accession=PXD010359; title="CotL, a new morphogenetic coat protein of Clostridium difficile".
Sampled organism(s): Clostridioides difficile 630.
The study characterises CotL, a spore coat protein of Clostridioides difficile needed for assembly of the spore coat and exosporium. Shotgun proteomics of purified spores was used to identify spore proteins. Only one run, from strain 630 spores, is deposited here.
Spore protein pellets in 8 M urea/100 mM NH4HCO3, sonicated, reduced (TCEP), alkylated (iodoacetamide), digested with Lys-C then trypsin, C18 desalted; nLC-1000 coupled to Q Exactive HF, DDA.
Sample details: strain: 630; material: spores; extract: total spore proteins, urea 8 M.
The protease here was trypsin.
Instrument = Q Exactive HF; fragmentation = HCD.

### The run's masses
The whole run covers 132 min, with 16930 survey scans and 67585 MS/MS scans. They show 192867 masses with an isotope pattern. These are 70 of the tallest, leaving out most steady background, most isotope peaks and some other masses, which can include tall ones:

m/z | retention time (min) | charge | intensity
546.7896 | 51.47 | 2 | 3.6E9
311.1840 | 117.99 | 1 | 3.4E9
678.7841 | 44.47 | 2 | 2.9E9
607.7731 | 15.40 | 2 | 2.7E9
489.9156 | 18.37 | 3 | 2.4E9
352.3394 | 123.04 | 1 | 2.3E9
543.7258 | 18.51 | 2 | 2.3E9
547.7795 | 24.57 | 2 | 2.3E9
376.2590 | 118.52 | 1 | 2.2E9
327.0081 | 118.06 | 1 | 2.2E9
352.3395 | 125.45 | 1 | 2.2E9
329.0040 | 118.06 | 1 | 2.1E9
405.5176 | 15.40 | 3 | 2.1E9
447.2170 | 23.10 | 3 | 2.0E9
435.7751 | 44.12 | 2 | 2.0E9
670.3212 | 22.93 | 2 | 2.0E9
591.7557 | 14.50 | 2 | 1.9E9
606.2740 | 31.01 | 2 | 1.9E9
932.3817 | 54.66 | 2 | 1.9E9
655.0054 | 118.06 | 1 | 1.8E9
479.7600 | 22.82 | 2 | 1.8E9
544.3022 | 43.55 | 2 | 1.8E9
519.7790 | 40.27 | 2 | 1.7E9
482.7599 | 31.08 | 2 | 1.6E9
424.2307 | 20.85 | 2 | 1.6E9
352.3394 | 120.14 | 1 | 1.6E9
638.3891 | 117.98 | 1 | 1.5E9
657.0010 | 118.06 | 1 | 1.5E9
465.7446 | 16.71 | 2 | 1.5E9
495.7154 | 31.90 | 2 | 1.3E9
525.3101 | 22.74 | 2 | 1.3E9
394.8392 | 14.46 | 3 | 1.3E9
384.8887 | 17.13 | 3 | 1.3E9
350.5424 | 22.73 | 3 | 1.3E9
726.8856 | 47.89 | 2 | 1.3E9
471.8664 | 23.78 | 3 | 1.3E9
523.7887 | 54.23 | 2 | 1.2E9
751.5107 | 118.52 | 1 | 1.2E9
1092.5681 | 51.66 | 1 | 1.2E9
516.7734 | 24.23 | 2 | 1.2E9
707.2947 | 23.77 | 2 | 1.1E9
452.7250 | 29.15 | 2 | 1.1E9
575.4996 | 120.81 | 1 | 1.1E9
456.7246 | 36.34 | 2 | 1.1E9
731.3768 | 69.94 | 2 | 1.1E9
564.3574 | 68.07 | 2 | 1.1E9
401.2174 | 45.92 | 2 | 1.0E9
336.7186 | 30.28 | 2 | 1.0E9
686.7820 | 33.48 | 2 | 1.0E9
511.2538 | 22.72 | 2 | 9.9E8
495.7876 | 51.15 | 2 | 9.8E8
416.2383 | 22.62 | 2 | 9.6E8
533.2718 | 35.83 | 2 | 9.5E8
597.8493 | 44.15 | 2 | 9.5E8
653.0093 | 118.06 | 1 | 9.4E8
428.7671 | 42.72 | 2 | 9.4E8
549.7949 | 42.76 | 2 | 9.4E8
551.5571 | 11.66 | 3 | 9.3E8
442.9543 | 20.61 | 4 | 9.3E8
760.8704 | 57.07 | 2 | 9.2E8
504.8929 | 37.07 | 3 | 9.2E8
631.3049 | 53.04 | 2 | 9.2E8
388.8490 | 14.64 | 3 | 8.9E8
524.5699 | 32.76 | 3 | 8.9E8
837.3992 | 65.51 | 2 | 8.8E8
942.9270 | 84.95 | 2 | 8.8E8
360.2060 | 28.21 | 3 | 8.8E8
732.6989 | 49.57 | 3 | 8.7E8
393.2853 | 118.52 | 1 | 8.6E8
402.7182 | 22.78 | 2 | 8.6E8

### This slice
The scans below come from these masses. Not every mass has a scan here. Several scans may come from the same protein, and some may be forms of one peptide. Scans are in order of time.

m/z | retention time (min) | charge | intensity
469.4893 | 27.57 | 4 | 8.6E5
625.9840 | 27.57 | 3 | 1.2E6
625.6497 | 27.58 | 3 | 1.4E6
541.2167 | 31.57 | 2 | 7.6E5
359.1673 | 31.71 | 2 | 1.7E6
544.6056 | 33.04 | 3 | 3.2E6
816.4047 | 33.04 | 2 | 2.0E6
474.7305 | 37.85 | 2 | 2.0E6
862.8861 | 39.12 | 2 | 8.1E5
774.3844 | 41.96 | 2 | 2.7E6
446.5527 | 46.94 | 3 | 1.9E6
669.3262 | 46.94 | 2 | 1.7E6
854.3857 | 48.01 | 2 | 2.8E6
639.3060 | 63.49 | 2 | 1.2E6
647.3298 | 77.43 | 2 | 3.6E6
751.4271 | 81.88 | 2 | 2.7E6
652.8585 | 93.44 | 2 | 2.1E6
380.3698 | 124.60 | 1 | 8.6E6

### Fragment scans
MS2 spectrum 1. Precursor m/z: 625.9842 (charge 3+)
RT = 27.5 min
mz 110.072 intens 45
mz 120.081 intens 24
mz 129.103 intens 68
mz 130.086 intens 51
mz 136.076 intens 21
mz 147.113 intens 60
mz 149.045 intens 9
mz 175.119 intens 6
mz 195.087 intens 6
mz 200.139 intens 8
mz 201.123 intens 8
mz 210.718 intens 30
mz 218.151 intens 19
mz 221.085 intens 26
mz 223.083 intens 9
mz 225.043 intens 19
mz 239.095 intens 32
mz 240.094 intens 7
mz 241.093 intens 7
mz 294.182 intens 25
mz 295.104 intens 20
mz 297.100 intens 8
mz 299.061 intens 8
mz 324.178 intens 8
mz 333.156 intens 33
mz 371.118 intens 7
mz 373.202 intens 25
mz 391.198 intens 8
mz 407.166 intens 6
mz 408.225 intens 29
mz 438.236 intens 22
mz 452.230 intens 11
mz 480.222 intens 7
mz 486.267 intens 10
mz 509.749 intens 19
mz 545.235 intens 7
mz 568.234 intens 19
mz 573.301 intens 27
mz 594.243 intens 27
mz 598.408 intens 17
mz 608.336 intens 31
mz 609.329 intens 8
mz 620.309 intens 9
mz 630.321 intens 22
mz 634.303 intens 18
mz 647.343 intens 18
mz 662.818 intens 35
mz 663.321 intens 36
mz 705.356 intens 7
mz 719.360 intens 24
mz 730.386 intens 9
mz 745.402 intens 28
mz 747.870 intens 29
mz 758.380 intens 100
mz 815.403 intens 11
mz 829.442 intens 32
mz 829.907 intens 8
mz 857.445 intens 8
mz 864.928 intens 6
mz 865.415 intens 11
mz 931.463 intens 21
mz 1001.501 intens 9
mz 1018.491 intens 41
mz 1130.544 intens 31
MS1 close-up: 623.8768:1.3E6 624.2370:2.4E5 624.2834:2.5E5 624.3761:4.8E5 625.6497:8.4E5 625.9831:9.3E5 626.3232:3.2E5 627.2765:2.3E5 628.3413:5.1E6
What each peak is: {"147.113": "y1+ +K", "218.151": "y2+ +A", "438.236": "y4+ +GY", "608.336": "y6+ +GI", "745.402": "y7+ +H", "373.202": "y7++", "931.463": "y9+ +GE", "1018.491": "y10+ +S", "509.749": "y10++", "486.267": "b4+", "573.301": "b5+ +S", "630.321": "b6+ +G", "758.380": "b7+ +Q", "857.445": "b8+ +V", "1001.501": "b10+ +SG", "1130.544": "b11+ +E", "634.303": "b12++ +H", "662.818": "b13++ +G", "719.360": "b14++ +I", "747.870": "b15++ +G", "864.928": "b17++ +YA", "129.103": "y1-H2O+", "130.086": "y1-NH3+", "200.139": "y2-H2O+", "201.123": "y2-NH3+", "730.386": "a7+", "195.087": "int HG", "391.198": "int GIGY", "110.072": "imm(H)", "136.076": "imm(Y)", "663.321": "b13++ isotope"}
Putative IDs:
* SRELSGQVSGEHGIGYAK isolated at M+1 (confidence 0.99)
Source protein: FAD-linked oxidase (CD630_11730, Q18B31)

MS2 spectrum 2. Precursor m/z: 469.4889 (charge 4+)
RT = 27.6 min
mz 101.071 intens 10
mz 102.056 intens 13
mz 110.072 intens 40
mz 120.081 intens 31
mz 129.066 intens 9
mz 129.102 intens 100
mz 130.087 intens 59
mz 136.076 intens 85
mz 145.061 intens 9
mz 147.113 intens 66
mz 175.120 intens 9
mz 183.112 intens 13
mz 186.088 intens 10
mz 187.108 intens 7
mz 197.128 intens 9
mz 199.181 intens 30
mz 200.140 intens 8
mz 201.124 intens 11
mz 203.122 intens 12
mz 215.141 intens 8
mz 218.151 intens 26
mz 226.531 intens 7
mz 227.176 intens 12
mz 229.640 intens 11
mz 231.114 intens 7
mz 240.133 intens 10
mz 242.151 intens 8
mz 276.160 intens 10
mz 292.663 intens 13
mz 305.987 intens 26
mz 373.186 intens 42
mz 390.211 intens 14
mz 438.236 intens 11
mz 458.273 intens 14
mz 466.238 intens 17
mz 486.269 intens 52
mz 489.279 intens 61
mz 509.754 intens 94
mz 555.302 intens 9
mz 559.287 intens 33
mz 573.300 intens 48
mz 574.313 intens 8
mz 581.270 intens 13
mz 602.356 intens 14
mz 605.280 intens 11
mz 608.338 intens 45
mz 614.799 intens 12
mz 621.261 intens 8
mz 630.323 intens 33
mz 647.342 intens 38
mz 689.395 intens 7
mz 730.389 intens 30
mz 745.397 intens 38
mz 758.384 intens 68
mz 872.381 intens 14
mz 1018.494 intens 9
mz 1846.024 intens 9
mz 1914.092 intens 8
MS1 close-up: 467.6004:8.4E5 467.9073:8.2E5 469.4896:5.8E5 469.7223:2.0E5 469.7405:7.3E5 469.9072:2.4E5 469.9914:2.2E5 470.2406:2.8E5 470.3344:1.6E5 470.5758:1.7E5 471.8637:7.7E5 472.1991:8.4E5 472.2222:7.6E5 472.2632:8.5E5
What each peak is: {"147.113": "y1+ +K", "218.151": "y2+ +A", "438.236": "y4+ +GY", "276.160": "y5++ +I", "608.338": "y6+ +G", "745.397": "y7+ +H", "466.238": "y9++ +GE", "1018.494": "y10+ +S", "509.754": "y10++", "559.287": "y11++ +V", "373.186": "b3+ +SRE", "486.269": "b4+ +L", "573.300": "b5+ +S", "630.323": "b6+ +G", "758.384": "b7+ +Q", "129.102": "y1-H2O+", "130.087": "y1-NH3+", "200.140": "y2-H2O+", "201.124": "y2-NH3+", "614.799": "y12-NH3++", "458.273": "a4+", "730.389": "a7+", "145.061": "int SG", "186.088": "int GQ", "187.108": "int VS", "101.071": "imm(Q)", "102.056": "imm(E)", "110.072": "imm(H)", "136.076": "imm(Y)"}
Putative IDs:
* SRELSGQVSGEHGIGYAK (confidence 0.99)
Source protein: FAD-linked oxidase (CD630_11730, Q18B31)

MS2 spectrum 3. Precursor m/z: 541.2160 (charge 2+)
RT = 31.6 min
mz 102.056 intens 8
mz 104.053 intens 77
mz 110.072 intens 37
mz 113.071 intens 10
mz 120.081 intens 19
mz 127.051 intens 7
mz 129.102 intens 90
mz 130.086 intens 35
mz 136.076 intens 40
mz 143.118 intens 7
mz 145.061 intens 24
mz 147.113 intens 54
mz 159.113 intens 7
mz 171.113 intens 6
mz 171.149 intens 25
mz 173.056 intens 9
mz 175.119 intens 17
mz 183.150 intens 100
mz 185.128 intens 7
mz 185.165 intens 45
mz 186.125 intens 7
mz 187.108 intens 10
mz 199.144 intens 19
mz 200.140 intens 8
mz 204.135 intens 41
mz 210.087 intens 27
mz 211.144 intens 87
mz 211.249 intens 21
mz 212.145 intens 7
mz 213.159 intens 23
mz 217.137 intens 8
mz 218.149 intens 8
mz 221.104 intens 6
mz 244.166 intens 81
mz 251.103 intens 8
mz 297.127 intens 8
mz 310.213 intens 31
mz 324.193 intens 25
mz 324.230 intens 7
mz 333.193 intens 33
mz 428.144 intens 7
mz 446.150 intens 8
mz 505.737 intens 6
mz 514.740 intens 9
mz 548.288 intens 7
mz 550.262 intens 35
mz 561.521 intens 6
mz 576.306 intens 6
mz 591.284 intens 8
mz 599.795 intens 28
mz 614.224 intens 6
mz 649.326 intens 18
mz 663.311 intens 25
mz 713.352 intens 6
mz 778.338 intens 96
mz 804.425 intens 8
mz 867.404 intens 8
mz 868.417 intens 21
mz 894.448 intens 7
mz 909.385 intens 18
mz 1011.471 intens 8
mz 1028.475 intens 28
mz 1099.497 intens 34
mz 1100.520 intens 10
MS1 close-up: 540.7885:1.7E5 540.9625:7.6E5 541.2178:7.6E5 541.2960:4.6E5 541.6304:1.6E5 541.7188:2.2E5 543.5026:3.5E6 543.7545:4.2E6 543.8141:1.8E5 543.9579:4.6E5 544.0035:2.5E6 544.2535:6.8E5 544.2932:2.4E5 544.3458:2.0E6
What each peak is: {"147.113": "y1+ +K", "333.193": "y2+ +W", "548.288": "y4+ +NT", "663.311": "y5+ +D", "778.338": "y6+ +D", "909.385": "y7+ +M", "173.056": "b2+ +DG", "129.102": "y1-H2O+", "130.086": "y1-NH3+", "145.061": "a2+", "446.150": "int DDNT", "104.053": "imm(M)"}
Putative IDs:
* DGMDDNTWK (confidence 0.99)
Source protein: FAD-linked oxidase (CD630_11730, Q18B31)

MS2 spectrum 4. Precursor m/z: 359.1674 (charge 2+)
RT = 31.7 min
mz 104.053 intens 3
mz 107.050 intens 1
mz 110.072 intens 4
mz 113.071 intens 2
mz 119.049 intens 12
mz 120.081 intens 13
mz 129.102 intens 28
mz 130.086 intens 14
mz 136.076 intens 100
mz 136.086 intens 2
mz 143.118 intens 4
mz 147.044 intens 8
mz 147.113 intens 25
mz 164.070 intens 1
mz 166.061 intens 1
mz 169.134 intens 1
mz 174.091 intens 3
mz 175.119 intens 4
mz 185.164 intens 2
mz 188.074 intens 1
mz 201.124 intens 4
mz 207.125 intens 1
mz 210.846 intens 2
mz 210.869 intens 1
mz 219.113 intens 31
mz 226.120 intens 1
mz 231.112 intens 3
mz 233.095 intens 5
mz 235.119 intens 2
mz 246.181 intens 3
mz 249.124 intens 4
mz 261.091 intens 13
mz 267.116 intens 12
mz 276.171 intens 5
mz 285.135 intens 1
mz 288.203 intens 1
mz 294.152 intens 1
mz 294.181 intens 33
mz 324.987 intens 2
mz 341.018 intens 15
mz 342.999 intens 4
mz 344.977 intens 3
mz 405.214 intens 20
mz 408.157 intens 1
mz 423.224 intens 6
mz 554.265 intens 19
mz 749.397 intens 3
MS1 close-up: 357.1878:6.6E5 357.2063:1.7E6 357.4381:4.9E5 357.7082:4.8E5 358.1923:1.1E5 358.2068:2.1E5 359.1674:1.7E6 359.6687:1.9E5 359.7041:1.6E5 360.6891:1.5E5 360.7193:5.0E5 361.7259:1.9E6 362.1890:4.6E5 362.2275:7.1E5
What each peak is: none made
Putative IDs: unassigned

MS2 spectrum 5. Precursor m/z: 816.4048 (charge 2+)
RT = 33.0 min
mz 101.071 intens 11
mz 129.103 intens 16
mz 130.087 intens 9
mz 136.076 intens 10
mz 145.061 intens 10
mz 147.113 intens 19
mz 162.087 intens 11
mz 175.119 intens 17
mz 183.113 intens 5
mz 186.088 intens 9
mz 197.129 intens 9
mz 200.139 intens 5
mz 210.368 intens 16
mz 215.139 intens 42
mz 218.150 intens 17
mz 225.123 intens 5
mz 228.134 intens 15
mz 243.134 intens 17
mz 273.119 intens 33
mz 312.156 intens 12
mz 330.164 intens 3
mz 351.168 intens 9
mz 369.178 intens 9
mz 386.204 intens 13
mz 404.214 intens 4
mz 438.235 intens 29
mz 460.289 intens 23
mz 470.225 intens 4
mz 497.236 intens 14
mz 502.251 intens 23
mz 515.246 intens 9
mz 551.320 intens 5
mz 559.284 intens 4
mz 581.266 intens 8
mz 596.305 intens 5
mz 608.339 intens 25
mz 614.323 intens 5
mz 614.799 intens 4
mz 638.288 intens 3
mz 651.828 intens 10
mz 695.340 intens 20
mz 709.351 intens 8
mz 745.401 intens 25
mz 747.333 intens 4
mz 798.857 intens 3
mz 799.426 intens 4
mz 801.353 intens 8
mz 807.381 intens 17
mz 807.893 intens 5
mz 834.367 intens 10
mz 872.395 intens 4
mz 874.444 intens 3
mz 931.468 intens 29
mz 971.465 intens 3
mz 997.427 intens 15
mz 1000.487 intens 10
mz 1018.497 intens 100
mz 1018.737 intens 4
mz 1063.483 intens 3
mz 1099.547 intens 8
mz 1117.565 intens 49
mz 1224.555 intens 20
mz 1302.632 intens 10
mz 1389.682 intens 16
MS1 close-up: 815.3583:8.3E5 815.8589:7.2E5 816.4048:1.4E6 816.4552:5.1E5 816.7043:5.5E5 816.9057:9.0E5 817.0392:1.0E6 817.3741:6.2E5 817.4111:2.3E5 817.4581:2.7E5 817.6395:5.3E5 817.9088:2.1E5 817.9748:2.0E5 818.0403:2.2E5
Compared with scan 2, the neutral mass is about 243.13 Da lighter. Shared peaks include that scan's y1+, y2+, y4+, y6+, y7+, y10+ and y11++. Shifted by that mass: that scan's b4+ to 243.134 (b2+ here), b5+ to 330.164 (b3+ here), b7+ to 515.246 (b5+ here).
What each peak is: {"147.113": "y1+ +K", "218.150": "y2+ +A", "438.235": "y4+ +GY", "551.320": "y5+ +I", "608.339": "y6+ +G", "745.401": "y7+ +H", "874.444": "y8+ +E", "931.468": "y9+ +G", "1018.497": "y10+ +S", "1117.565": "y11+ +V", "559.284": "y11++", "1302.632": "y13+ +GQ", "651.828": "y13++", "1389.682": "y14+ +S", "695.340": "y14++", "243.134": "b2+ +EL", "330.164": "b3+ +S", "515.246": "b5+ +GQ", "614.323": "b6+ +V", "129.103": "y1-H2O+", "130.087": "y1-NH3+", "200.139": "y2-H2O+", "1000.487": "y10-H2O+", "1099.547": "y11-H2O+", "614.799": "y12-NH3++", "225.123": "b2-H2O+", "312.156": "b3-H2O+", "369.178": "b4-H2O+", "497.236": "b5-H2O+", "596.305": "b6-H2O+", "1063.483": "b11-H2O+", "215.139": "a2+", "807.893": "p-NH3++", "145.061": "int SG", "186.088": "int GQ", "228.134": "int QV", "273.119": "int SGQ", "386.204": "int LSGQ", "101.071": "imm(Q)", "136.076": "imm(Y)"}
Putative IDs:
* ELSGQVSGEHGIGYAK (confidence 0.99)
Source protein: FAD-linked oxidase (CD630_11730, Q18B31)

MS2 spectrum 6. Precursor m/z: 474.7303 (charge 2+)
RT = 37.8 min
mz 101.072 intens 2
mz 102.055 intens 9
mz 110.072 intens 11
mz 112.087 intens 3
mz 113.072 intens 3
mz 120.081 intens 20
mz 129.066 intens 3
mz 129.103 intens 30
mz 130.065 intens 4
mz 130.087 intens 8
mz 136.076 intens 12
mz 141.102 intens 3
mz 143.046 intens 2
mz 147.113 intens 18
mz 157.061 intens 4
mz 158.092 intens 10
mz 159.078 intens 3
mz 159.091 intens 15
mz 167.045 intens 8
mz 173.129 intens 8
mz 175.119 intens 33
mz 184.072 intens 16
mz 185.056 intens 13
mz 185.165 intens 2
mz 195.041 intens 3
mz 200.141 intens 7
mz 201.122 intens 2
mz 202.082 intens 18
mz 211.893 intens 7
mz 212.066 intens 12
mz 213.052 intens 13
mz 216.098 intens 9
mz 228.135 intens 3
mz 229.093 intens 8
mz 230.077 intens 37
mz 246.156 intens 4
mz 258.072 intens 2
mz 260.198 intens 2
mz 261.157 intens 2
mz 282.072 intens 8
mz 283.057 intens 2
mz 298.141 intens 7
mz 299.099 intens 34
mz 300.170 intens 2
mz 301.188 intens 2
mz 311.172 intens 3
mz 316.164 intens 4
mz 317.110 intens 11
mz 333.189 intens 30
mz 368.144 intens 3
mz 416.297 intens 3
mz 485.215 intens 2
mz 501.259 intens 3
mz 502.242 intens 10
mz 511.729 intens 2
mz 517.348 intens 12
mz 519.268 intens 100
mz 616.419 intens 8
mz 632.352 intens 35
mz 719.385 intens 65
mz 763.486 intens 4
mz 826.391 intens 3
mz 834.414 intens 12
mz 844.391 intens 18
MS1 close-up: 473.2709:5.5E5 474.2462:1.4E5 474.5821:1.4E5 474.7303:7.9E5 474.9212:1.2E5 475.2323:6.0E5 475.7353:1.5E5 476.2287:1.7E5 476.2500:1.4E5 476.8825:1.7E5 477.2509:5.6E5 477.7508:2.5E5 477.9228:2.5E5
What each peak is: {"175.119": "y1+ +R", "246.156": "y2+ +A", "333.189": "y3+ +S", "519.268": "y4+ +W", "632.352": "y5+ +I", "719.385": "y6+ +S", "834.414": "y7+ +D", "230.077": "b2+ +ND", "317.110": "b3+ +S", "158.092": "y1-NH3+", "316.164": "y3-NH3+", "501.259": "y4-H2O+", "502.242": "y4-NH3+", "212.066": "b2-H2O+", "213.052": "b2-NH3+", "299.099": "b3-H2O+", "202.082": "a2+", "159.078": "int SA", "173.129": "int SI-CO", "201.122": "int SI", "300.170": "int IW", "112.087": "imm(R-NH3)", "159.091": "imm(W)"}
Putative IDs:
* NDSIWSAR (confidence 0.99)
Source protein: FAD-linked oxidase (CD630_11730, Q18B31)

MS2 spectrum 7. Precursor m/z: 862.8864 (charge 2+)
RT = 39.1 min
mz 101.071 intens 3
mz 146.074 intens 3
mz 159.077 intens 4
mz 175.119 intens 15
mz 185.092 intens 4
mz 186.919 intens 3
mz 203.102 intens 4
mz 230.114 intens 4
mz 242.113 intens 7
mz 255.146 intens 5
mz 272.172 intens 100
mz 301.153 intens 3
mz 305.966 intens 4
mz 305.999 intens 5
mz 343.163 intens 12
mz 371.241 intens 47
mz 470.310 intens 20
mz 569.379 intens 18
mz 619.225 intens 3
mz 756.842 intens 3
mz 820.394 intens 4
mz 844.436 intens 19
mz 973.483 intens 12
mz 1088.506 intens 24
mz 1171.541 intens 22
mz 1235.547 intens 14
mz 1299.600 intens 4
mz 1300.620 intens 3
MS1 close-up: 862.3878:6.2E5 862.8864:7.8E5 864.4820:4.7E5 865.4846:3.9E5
What each peak is: {"175.119": "y1+ +R", "272.172": "y2+ +P", "371.241": "y3+ +V", "470.310": "y4+ +V", "569.379": "y5+ +V", "844.436": "y7+ +C[Carbamidomethyl]D", "973.483": "y8+ +E", "1088.506": "y9+ +D", "1235.547": "y10+ +M[Oxidation]", "159.077": "b2+ +AS", "255.146": "y2-NH3+", "1171.541": "y10-CH4SO+", "1299.600": "y11-CH4SO+", "242.113": "b3-H2O+", "343.163": "b4-H2O+", "185.092": "int TT-H2O", "203.102": "int TT", "230.114": "int TQ", "101.071": "imm(Q)"}
Putative IDs:
* ASTTQM[Oxidation]DEC[Carbamidomethyl]DVVVPR isolated at M+1 (confidence 0.99)
Source protein: FAD-linked oxidase (CD630_11730, Q18B31)

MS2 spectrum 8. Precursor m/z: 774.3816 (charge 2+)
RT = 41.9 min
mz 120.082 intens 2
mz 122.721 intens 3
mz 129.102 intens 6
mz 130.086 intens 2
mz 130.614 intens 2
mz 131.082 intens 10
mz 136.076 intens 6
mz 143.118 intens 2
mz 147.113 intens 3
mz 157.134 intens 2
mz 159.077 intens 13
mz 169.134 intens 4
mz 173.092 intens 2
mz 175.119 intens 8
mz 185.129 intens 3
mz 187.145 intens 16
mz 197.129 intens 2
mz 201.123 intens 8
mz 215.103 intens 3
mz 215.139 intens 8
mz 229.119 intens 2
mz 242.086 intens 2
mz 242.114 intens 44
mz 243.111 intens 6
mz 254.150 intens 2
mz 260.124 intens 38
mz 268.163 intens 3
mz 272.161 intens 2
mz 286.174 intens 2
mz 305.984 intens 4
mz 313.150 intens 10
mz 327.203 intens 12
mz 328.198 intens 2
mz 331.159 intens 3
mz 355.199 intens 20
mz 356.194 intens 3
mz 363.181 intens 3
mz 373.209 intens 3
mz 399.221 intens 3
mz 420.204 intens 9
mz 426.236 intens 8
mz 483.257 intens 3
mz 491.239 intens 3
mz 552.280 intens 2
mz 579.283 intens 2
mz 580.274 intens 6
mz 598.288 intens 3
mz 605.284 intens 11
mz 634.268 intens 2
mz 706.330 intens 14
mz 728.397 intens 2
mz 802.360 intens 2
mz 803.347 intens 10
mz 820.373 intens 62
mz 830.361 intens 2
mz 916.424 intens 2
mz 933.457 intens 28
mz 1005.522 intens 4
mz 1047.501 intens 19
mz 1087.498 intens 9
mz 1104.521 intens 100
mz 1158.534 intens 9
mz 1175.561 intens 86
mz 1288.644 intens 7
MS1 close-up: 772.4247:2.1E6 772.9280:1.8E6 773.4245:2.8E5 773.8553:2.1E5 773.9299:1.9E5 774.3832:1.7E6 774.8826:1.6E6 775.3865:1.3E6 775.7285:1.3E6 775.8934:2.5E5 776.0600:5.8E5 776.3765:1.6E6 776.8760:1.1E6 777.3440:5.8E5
What each peak is: {"175.119": "y1+ +R", "363.181": "y3+ +GM", "420.204": "y4+ +G", "491.239": "y5+ +A", "605.284": "y6+ +N", "706.330": "y7+ +T", "820.373": "y8+ +N", "933.457": "y9+ +I", "1047.501": "y10+ +N", "1104.521": "y11+ +G", "1175.561": "y12+ +A", "1288.644": "y13+ +I", "159.077": "b2+ +SA", "260.124": "b3+ +T", "373.209": "b4+ +I", "728.397": "b8+", "802.360": "y8-H2O+", "803.347": "y8-NH3+", "916.424": "y9-NH3+", "1087.498": "y11-NH3+", "1158.534": "y12-NH3+", "579.283": "y12-H2O++", "242.114": "b3-H2O+", "355.199": "b4-H2O+", "426.236": "b5-H2O+", "483.257": "b6-H2O+", "598.288": "b7-NH3+", "131.082": "a2+", "157.134": "int IA-CO", "173.092": "int AT", "185.129": "int IA", "187.145": "int TI-CO", "197.129": "int TI-H2O", "215.139": "int TI", "243.111": "int AGN", "356.194": "int IAGN"}
Putative IDs:
* SATIAGNINTNAGGMR (confidence 0.99)
Source protein: FAD-linked oxidase (CD630_11730, Q18B31)

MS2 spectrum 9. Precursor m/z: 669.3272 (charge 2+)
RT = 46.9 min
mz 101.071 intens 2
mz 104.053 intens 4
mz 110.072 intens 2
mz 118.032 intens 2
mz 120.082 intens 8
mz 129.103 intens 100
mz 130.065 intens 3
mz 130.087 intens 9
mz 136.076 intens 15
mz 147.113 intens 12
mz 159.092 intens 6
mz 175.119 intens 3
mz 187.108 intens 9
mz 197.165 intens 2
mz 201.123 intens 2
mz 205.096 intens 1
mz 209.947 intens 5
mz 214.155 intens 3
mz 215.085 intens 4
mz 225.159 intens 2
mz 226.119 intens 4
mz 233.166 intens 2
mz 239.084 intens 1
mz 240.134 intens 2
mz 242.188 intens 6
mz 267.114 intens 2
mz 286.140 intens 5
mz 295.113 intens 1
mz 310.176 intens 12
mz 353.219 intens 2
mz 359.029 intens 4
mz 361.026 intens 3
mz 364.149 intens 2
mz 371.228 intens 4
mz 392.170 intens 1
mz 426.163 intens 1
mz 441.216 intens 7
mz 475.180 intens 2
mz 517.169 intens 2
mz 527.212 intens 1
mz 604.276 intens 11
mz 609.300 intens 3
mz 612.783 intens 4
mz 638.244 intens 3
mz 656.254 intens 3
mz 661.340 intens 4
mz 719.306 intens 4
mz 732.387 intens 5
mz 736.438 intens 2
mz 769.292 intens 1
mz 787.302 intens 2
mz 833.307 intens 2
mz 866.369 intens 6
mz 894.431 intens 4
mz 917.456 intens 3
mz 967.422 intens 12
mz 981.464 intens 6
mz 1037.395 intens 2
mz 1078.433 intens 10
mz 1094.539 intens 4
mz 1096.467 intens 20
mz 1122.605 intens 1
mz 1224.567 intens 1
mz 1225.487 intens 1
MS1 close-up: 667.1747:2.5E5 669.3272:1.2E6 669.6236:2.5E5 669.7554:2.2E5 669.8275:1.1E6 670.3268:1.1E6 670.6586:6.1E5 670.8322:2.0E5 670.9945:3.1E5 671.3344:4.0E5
What each peak is: {"147.113": "y1+ +K", "310.176": "y2+ +Y", "441.216": "y3+ +M", "604.276": "y4+ +Y", "719.306": "y5+ +D", "866.369": "y6+ +F", "967.422": "y7+ +T", "1096.467": "y8+ +E", "1224.567": "y9+ +K", "612.783": "y9++", "242.188": "b2+ +LK", "371.228": "b3+ +E", "129.103": "y1-H2O+", "130.087": "y1-NH3+", "225.159": "b2-NH3+", "353.219": "b3-H2O+", "364.149": "int TFD", "426.163": "int FDY", "527.212": "int TFDY", "104.053": "imm(M)", "120.082": "imm(F)", "136.076": "imm(Y)"}
Putative IDs:
* LKETFDYMYK (confidence 0.99)
Source protein: FAD-linked oxidase (CD630_11730, Q18B31)

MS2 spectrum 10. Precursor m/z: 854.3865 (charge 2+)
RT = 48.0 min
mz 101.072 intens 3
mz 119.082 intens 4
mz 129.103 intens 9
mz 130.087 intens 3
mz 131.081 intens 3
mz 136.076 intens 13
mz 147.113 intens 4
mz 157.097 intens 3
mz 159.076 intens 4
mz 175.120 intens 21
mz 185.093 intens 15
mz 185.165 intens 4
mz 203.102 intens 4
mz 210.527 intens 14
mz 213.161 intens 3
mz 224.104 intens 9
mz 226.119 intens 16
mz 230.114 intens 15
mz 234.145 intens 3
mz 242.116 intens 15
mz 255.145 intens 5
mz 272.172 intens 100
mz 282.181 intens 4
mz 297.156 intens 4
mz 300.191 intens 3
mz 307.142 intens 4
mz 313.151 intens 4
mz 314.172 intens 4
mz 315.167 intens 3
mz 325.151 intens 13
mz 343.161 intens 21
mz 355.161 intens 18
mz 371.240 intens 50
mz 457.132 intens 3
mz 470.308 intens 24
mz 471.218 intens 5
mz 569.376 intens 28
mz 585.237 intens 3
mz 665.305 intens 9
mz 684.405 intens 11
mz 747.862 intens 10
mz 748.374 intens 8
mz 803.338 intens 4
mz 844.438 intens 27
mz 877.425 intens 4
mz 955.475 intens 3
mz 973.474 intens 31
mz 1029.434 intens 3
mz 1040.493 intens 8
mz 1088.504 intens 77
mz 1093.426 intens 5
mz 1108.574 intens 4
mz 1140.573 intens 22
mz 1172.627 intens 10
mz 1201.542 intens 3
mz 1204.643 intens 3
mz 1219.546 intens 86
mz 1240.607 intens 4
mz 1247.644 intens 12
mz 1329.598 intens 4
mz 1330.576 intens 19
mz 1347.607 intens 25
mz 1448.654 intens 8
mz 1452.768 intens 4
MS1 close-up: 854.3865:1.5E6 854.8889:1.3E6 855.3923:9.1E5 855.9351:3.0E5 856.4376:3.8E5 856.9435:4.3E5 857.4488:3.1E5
What each peak is: {"175.120": "y1+ +R", "272.172": "y2+ +P", "371.240": "y3+ +V", "470.308": "y4+ +V", "569.376": "y5+ +V", "684.405": "y6+ +D", "844.438": "y7+ +C[Carbamidomethyl]", "973.474": "y8+ +E", "1088.504": "y9+ +D", "1219.546": "y10+ +M", "1347.607": "y11+ +Q", "1448.654": "y12+ +T", "159.076": "b2+ +AS", "255.145": "y2-NH3+", "955.475": "y8-H2O+", "1201.542": "y10-H2O+", "1329.598": "y11-H2O+", "1330.576": "y11-NH3+", "665.305": "y11-H2O++", "242.116": "b3-H2O+", "343.161": "b4-H2O+", "471.218": "b5-H2O+", "131.081": "a2+", "185.093": "int TT-H2O", "203.102": "int TT", "230.114": "int TQ", "314.172": "int DVV", "101.072": "imm(Q)"}
Putative IDs:
* ASTTQMDEC[Carbamidomethyl]DVVVPR (confidence 0.99)
Source protein: FAD-linked oxidase (CD630_11730, Q18B31)

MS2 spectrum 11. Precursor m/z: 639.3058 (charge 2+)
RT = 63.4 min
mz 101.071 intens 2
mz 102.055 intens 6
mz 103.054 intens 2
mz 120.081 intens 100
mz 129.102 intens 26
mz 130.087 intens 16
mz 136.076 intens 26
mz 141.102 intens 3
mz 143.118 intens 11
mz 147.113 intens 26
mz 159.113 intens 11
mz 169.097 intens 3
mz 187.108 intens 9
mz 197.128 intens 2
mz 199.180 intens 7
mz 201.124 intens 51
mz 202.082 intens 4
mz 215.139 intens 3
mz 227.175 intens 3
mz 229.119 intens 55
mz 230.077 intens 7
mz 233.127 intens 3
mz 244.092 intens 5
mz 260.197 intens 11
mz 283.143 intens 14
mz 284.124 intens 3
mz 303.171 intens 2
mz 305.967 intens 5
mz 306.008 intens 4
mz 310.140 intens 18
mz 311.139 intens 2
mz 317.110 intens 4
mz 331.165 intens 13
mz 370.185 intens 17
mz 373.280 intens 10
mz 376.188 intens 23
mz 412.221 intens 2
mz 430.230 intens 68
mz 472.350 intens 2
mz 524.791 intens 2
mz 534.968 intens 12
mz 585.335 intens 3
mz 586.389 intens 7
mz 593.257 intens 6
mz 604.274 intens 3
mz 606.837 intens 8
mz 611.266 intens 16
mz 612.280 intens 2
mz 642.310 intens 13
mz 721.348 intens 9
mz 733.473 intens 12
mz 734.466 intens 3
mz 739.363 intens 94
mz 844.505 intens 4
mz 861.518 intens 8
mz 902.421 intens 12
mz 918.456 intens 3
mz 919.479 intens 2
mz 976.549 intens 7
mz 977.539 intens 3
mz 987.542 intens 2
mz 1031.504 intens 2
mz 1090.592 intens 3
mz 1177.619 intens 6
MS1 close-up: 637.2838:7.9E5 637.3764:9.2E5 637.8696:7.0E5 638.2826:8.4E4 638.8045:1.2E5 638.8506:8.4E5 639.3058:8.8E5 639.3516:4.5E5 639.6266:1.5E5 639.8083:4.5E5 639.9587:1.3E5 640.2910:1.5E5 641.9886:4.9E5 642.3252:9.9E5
What each peak is: {"147.113": "y1+ +K", "430.230": "y4+ +PGE", "642.310": "y6+ +PD", "739.363": "y7+ +P", "370.185": "y7++", "902.421": "y8+ +Y", "229.119": "b2+ +DL", "376.188": "b3+ +F", "129.102": "y1-H2O+", "130.087": "y1-NH3+", "412.221": "y4-H2O+", "721.348": "y7-H2O+", "201.124": "a2+", "283.143": "int FY-CO", "284.124": "int PGE", "310.140": "int PPD", "311.139": "int FY", "593.257": "int PPDPGE", "102.055": "imm(E)", "120.081": "imm(F)", "136.076": "imm(Y)"}
Putative IDs:
* DLFYPPDPGEK (confidence 0.99)
Source protein: FAD-linked oxidase (CD630_11730, Q18B31)
Another precursor seems to contribute: VSNDQFNVLIK, charge 2, m/z 638.85; its peaks: b2+ 187.108, y2+ 260.197, y3+ 373.280, y4+ 472.350, y5+ 586.389, y7+ 861.518, y8+ 976.549, y9+ 1090.592, y10+ 1177.619

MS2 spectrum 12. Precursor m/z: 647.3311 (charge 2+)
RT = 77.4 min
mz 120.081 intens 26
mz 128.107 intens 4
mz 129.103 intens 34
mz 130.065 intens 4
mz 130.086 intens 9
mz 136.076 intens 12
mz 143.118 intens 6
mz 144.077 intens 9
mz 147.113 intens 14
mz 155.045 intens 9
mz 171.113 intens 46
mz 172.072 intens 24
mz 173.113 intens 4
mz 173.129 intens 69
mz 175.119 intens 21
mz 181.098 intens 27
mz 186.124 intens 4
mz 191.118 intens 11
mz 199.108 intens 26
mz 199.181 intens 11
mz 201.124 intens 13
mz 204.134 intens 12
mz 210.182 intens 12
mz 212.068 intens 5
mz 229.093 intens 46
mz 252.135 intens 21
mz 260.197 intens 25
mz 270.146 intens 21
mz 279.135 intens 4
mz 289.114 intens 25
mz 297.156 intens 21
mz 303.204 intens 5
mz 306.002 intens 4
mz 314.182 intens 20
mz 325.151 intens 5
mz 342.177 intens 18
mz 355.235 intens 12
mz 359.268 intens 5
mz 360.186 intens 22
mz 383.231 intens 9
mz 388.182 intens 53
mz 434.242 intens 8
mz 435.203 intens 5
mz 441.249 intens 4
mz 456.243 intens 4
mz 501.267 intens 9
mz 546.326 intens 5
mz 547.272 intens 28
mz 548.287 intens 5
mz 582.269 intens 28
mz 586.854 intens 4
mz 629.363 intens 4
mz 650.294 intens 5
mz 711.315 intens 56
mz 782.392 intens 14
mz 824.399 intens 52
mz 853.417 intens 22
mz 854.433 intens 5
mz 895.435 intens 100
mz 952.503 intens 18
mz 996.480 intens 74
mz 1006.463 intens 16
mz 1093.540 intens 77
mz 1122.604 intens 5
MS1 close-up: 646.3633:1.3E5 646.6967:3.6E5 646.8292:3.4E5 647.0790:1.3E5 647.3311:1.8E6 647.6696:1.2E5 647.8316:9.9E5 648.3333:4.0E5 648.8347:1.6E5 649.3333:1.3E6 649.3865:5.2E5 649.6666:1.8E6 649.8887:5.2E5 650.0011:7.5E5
What each peak is: {"175.119": "y1+ +R", "435.203": "y3+ +ME", "582.269": "y4+ +F", "711.315": "y5+ +E", "824.399": "y6+ +I", "895.435": "y7+ +A", "996.480": "y8+ +T", "1093.540": "y9+ +P", "547.272": "y9++", "201.124": "b2+ +SI", "173.129": "a2+", "171.113": "int PT-CO", "181.098": "int PT-H2O", "199.108": "int PT", "252.135": "int PTA-H2O", "270.146": "int PTA", "383.231": "int IPTA", "120.081": "imm(F)"}
Putative IDs:
* SIPTAIEFMER (confidence 0.99)
Source protein: FAD-linked oxidase (CD630_11730, Q18B31)

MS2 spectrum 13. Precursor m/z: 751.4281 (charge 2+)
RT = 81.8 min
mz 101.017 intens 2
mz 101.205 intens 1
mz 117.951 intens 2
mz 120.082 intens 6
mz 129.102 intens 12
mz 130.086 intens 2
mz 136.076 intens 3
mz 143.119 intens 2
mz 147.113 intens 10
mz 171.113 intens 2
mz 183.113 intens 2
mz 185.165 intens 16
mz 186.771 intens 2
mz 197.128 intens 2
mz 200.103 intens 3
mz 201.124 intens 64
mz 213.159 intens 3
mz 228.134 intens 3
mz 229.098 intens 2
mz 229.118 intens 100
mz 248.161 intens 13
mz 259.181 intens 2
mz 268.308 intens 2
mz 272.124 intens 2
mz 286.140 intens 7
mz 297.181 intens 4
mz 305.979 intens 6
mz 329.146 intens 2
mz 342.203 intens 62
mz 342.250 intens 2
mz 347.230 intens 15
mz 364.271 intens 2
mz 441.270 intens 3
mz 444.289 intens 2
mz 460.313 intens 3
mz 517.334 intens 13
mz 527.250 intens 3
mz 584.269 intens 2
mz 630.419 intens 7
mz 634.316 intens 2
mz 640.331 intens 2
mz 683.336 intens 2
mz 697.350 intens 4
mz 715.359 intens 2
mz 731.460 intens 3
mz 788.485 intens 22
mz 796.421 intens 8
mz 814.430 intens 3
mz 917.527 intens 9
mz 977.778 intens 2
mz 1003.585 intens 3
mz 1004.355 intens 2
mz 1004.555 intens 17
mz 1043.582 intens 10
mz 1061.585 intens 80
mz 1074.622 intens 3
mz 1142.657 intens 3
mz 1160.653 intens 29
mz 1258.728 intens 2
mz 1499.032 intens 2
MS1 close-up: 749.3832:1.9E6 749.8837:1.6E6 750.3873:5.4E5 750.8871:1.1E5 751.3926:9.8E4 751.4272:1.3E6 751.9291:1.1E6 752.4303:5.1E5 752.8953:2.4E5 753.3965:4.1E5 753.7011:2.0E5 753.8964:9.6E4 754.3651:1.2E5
What each peak is: {"147.113": "y1+ +K", "248.161": "y2+ +T", "347.230": "y3+ +V", "460.313": "y4+ +I", "517.334": "y5+ +G", "630.419": "y6+ +L", "731.460": "y7+ +T", "788.485": "y8+ +G", "917.527": "y9+ +E", "1004.555": "y10+ +S", "1061.585": "y11+ +G", "1160.653": "y12+ +V", "229.118": "b2+ +DL", "342.203": "b3+ +L", "441.270": "b4+ +V", "129.102": "y1-H2O+", "130.086": "y1-NH3+", "1043.582": "y11-H2O+", "201.124": "a2+", "143.119": "int LG-CO", "171.113": "int LG", "185.165": "int LV-CO", "213.159": "int LV"}
Putative IDs:
* DLLVGSEGTLGIVTK (confidence 0.99)
Source protein: FAD-linked oxidase (CD630_11730, Q18B31)

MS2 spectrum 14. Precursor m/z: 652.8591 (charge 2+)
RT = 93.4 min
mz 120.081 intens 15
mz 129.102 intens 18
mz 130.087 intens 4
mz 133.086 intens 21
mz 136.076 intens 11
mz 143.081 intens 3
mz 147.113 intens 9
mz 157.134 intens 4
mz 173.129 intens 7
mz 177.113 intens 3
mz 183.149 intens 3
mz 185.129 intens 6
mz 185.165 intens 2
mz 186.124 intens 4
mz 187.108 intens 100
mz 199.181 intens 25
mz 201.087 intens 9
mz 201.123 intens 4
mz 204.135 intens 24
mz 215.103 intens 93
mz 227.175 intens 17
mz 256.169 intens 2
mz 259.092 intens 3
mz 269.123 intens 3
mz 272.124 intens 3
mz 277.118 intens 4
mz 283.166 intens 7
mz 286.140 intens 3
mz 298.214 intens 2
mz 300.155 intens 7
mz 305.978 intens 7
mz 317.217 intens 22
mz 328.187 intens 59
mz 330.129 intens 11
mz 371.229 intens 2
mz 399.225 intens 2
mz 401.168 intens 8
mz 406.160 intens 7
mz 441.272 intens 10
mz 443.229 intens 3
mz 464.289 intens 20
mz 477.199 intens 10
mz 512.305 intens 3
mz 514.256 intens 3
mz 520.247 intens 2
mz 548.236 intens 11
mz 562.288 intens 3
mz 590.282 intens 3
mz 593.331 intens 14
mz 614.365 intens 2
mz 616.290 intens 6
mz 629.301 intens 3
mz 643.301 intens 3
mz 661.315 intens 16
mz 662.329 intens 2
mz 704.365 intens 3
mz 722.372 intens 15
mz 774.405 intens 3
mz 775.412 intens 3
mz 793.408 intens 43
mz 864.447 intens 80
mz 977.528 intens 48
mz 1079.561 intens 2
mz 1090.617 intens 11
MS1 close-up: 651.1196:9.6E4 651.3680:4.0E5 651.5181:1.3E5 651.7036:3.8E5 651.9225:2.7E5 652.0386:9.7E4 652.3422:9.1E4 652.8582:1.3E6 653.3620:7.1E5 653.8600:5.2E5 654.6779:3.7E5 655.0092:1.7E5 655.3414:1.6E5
What each peak is: {"147.113": "y1+ +K", "204.135": "y2+ +G", "317.217": "y3+ +L", "464.289": "y4+ +F", "593.331": "y5+ +E", "722.372": "y6+ +E", "793.408": "y7+ +A", "864.447": "y8+ +A", "977.528": "y9+ +L", "1090.617": "y10+ +I", "215.103": "b2+ +DV", "328.187": "b3+ +I", "441.272": "b4+ +L", "512.305": "b5+ +A", "129.102": "y1-H2O+", "130.087": "y1-NH3+", "186.124": "y2-H2O+", "704.365": "y6-H2O+", "187.108": "a2+", "143.081": "int AA", "157.134": "int LA-CO", "185.129": "int LA", "199.181": "int IL-CO", "201.087": "int AE", "227.175": "int IL", "259.092": "int EE", "272.124": "int AAE", "277.118": "int EF", "298.214": "int ILA", "330.129": "int AEE", "401.168": "int AAEE", "406.160": "int EEF", "477.199": "int AEEF", "120.081": "imm(F)"}
Putative IDs:
* DVILAAEEFLGK (confidence 0.99)
Source protein: FAD-linked oxidase (CD630_11730, Q18B31)

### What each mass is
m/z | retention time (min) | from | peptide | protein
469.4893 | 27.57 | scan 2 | SRELSGQVSGEHGIGYAK | FAD-linked oxidase (Q18B31)
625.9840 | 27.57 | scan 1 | SRELSGQVSGEHGIGYAK isolated at M+1 | FAD-linked oxidase (Q18B31)
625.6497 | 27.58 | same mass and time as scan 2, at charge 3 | SRELSGQVSGEHGIGYAK | FAD-linked oxidase (Q18B31)
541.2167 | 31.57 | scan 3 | DGMDDNTWK | FAD-linked oxidase (Q18B31)
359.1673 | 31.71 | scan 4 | no label | -
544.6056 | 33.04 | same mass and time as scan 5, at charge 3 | ELSGQVSGEHGIGYAK | FAD-linked oxidase (Q18B31)
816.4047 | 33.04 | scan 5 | ELSGQVSGEHGIGYAK | FAD-linked oxidase (Q18B31)
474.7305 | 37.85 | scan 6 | NDSIWSAR | FAD-linked oxidase (Q18B31)
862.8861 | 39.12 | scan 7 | ASTTQM[Oxidation]DEC[Carbamidomethyl]DVVVPR isolated at M+1 | FAD-linked oxidase (Q18B31)
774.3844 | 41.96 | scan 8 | SATIAGNINTNAGGMR | FAD-linked oxidase (Q18B31)
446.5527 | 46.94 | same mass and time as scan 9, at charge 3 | LKETFDYMYK | FAD-linked oxidase (Q18B31)
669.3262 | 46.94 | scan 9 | LKETFDYMYK | FAD-linked oxidase (Q18B31)
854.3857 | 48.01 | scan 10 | ASTTQMDEC[Carbamidomethyl]DVVVPR | FAD-linked oxidase (Q18B31)
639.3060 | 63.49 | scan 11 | DLFYPPDPGEK | FAD-linked oxidase (Q18B31)
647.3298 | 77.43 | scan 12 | SIPTAIEFMER | FAD-linked oxidase (Q18B31)
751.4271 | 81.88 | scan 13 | DLLVGSEGTLGIVTK | FAD-linked oxidase (Q18B31)
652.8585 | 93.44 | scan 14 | DVILAAEEFLGK | FAD-linked oxidase (Q18B31)
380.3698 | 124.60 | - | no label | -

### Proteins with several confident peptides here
- Scans 1, 2, 3, 5, 6, 7, 8, 9, 10, 11, 12, 13 and 14: 11 peptides of FAD-linked oxidase (CD630_11730, Q18B31). These scans cover residues 129-155, 196-210, 247-269, 320-327, 336-350, 389-397, 400-409 and 411-428 of its 463 residues.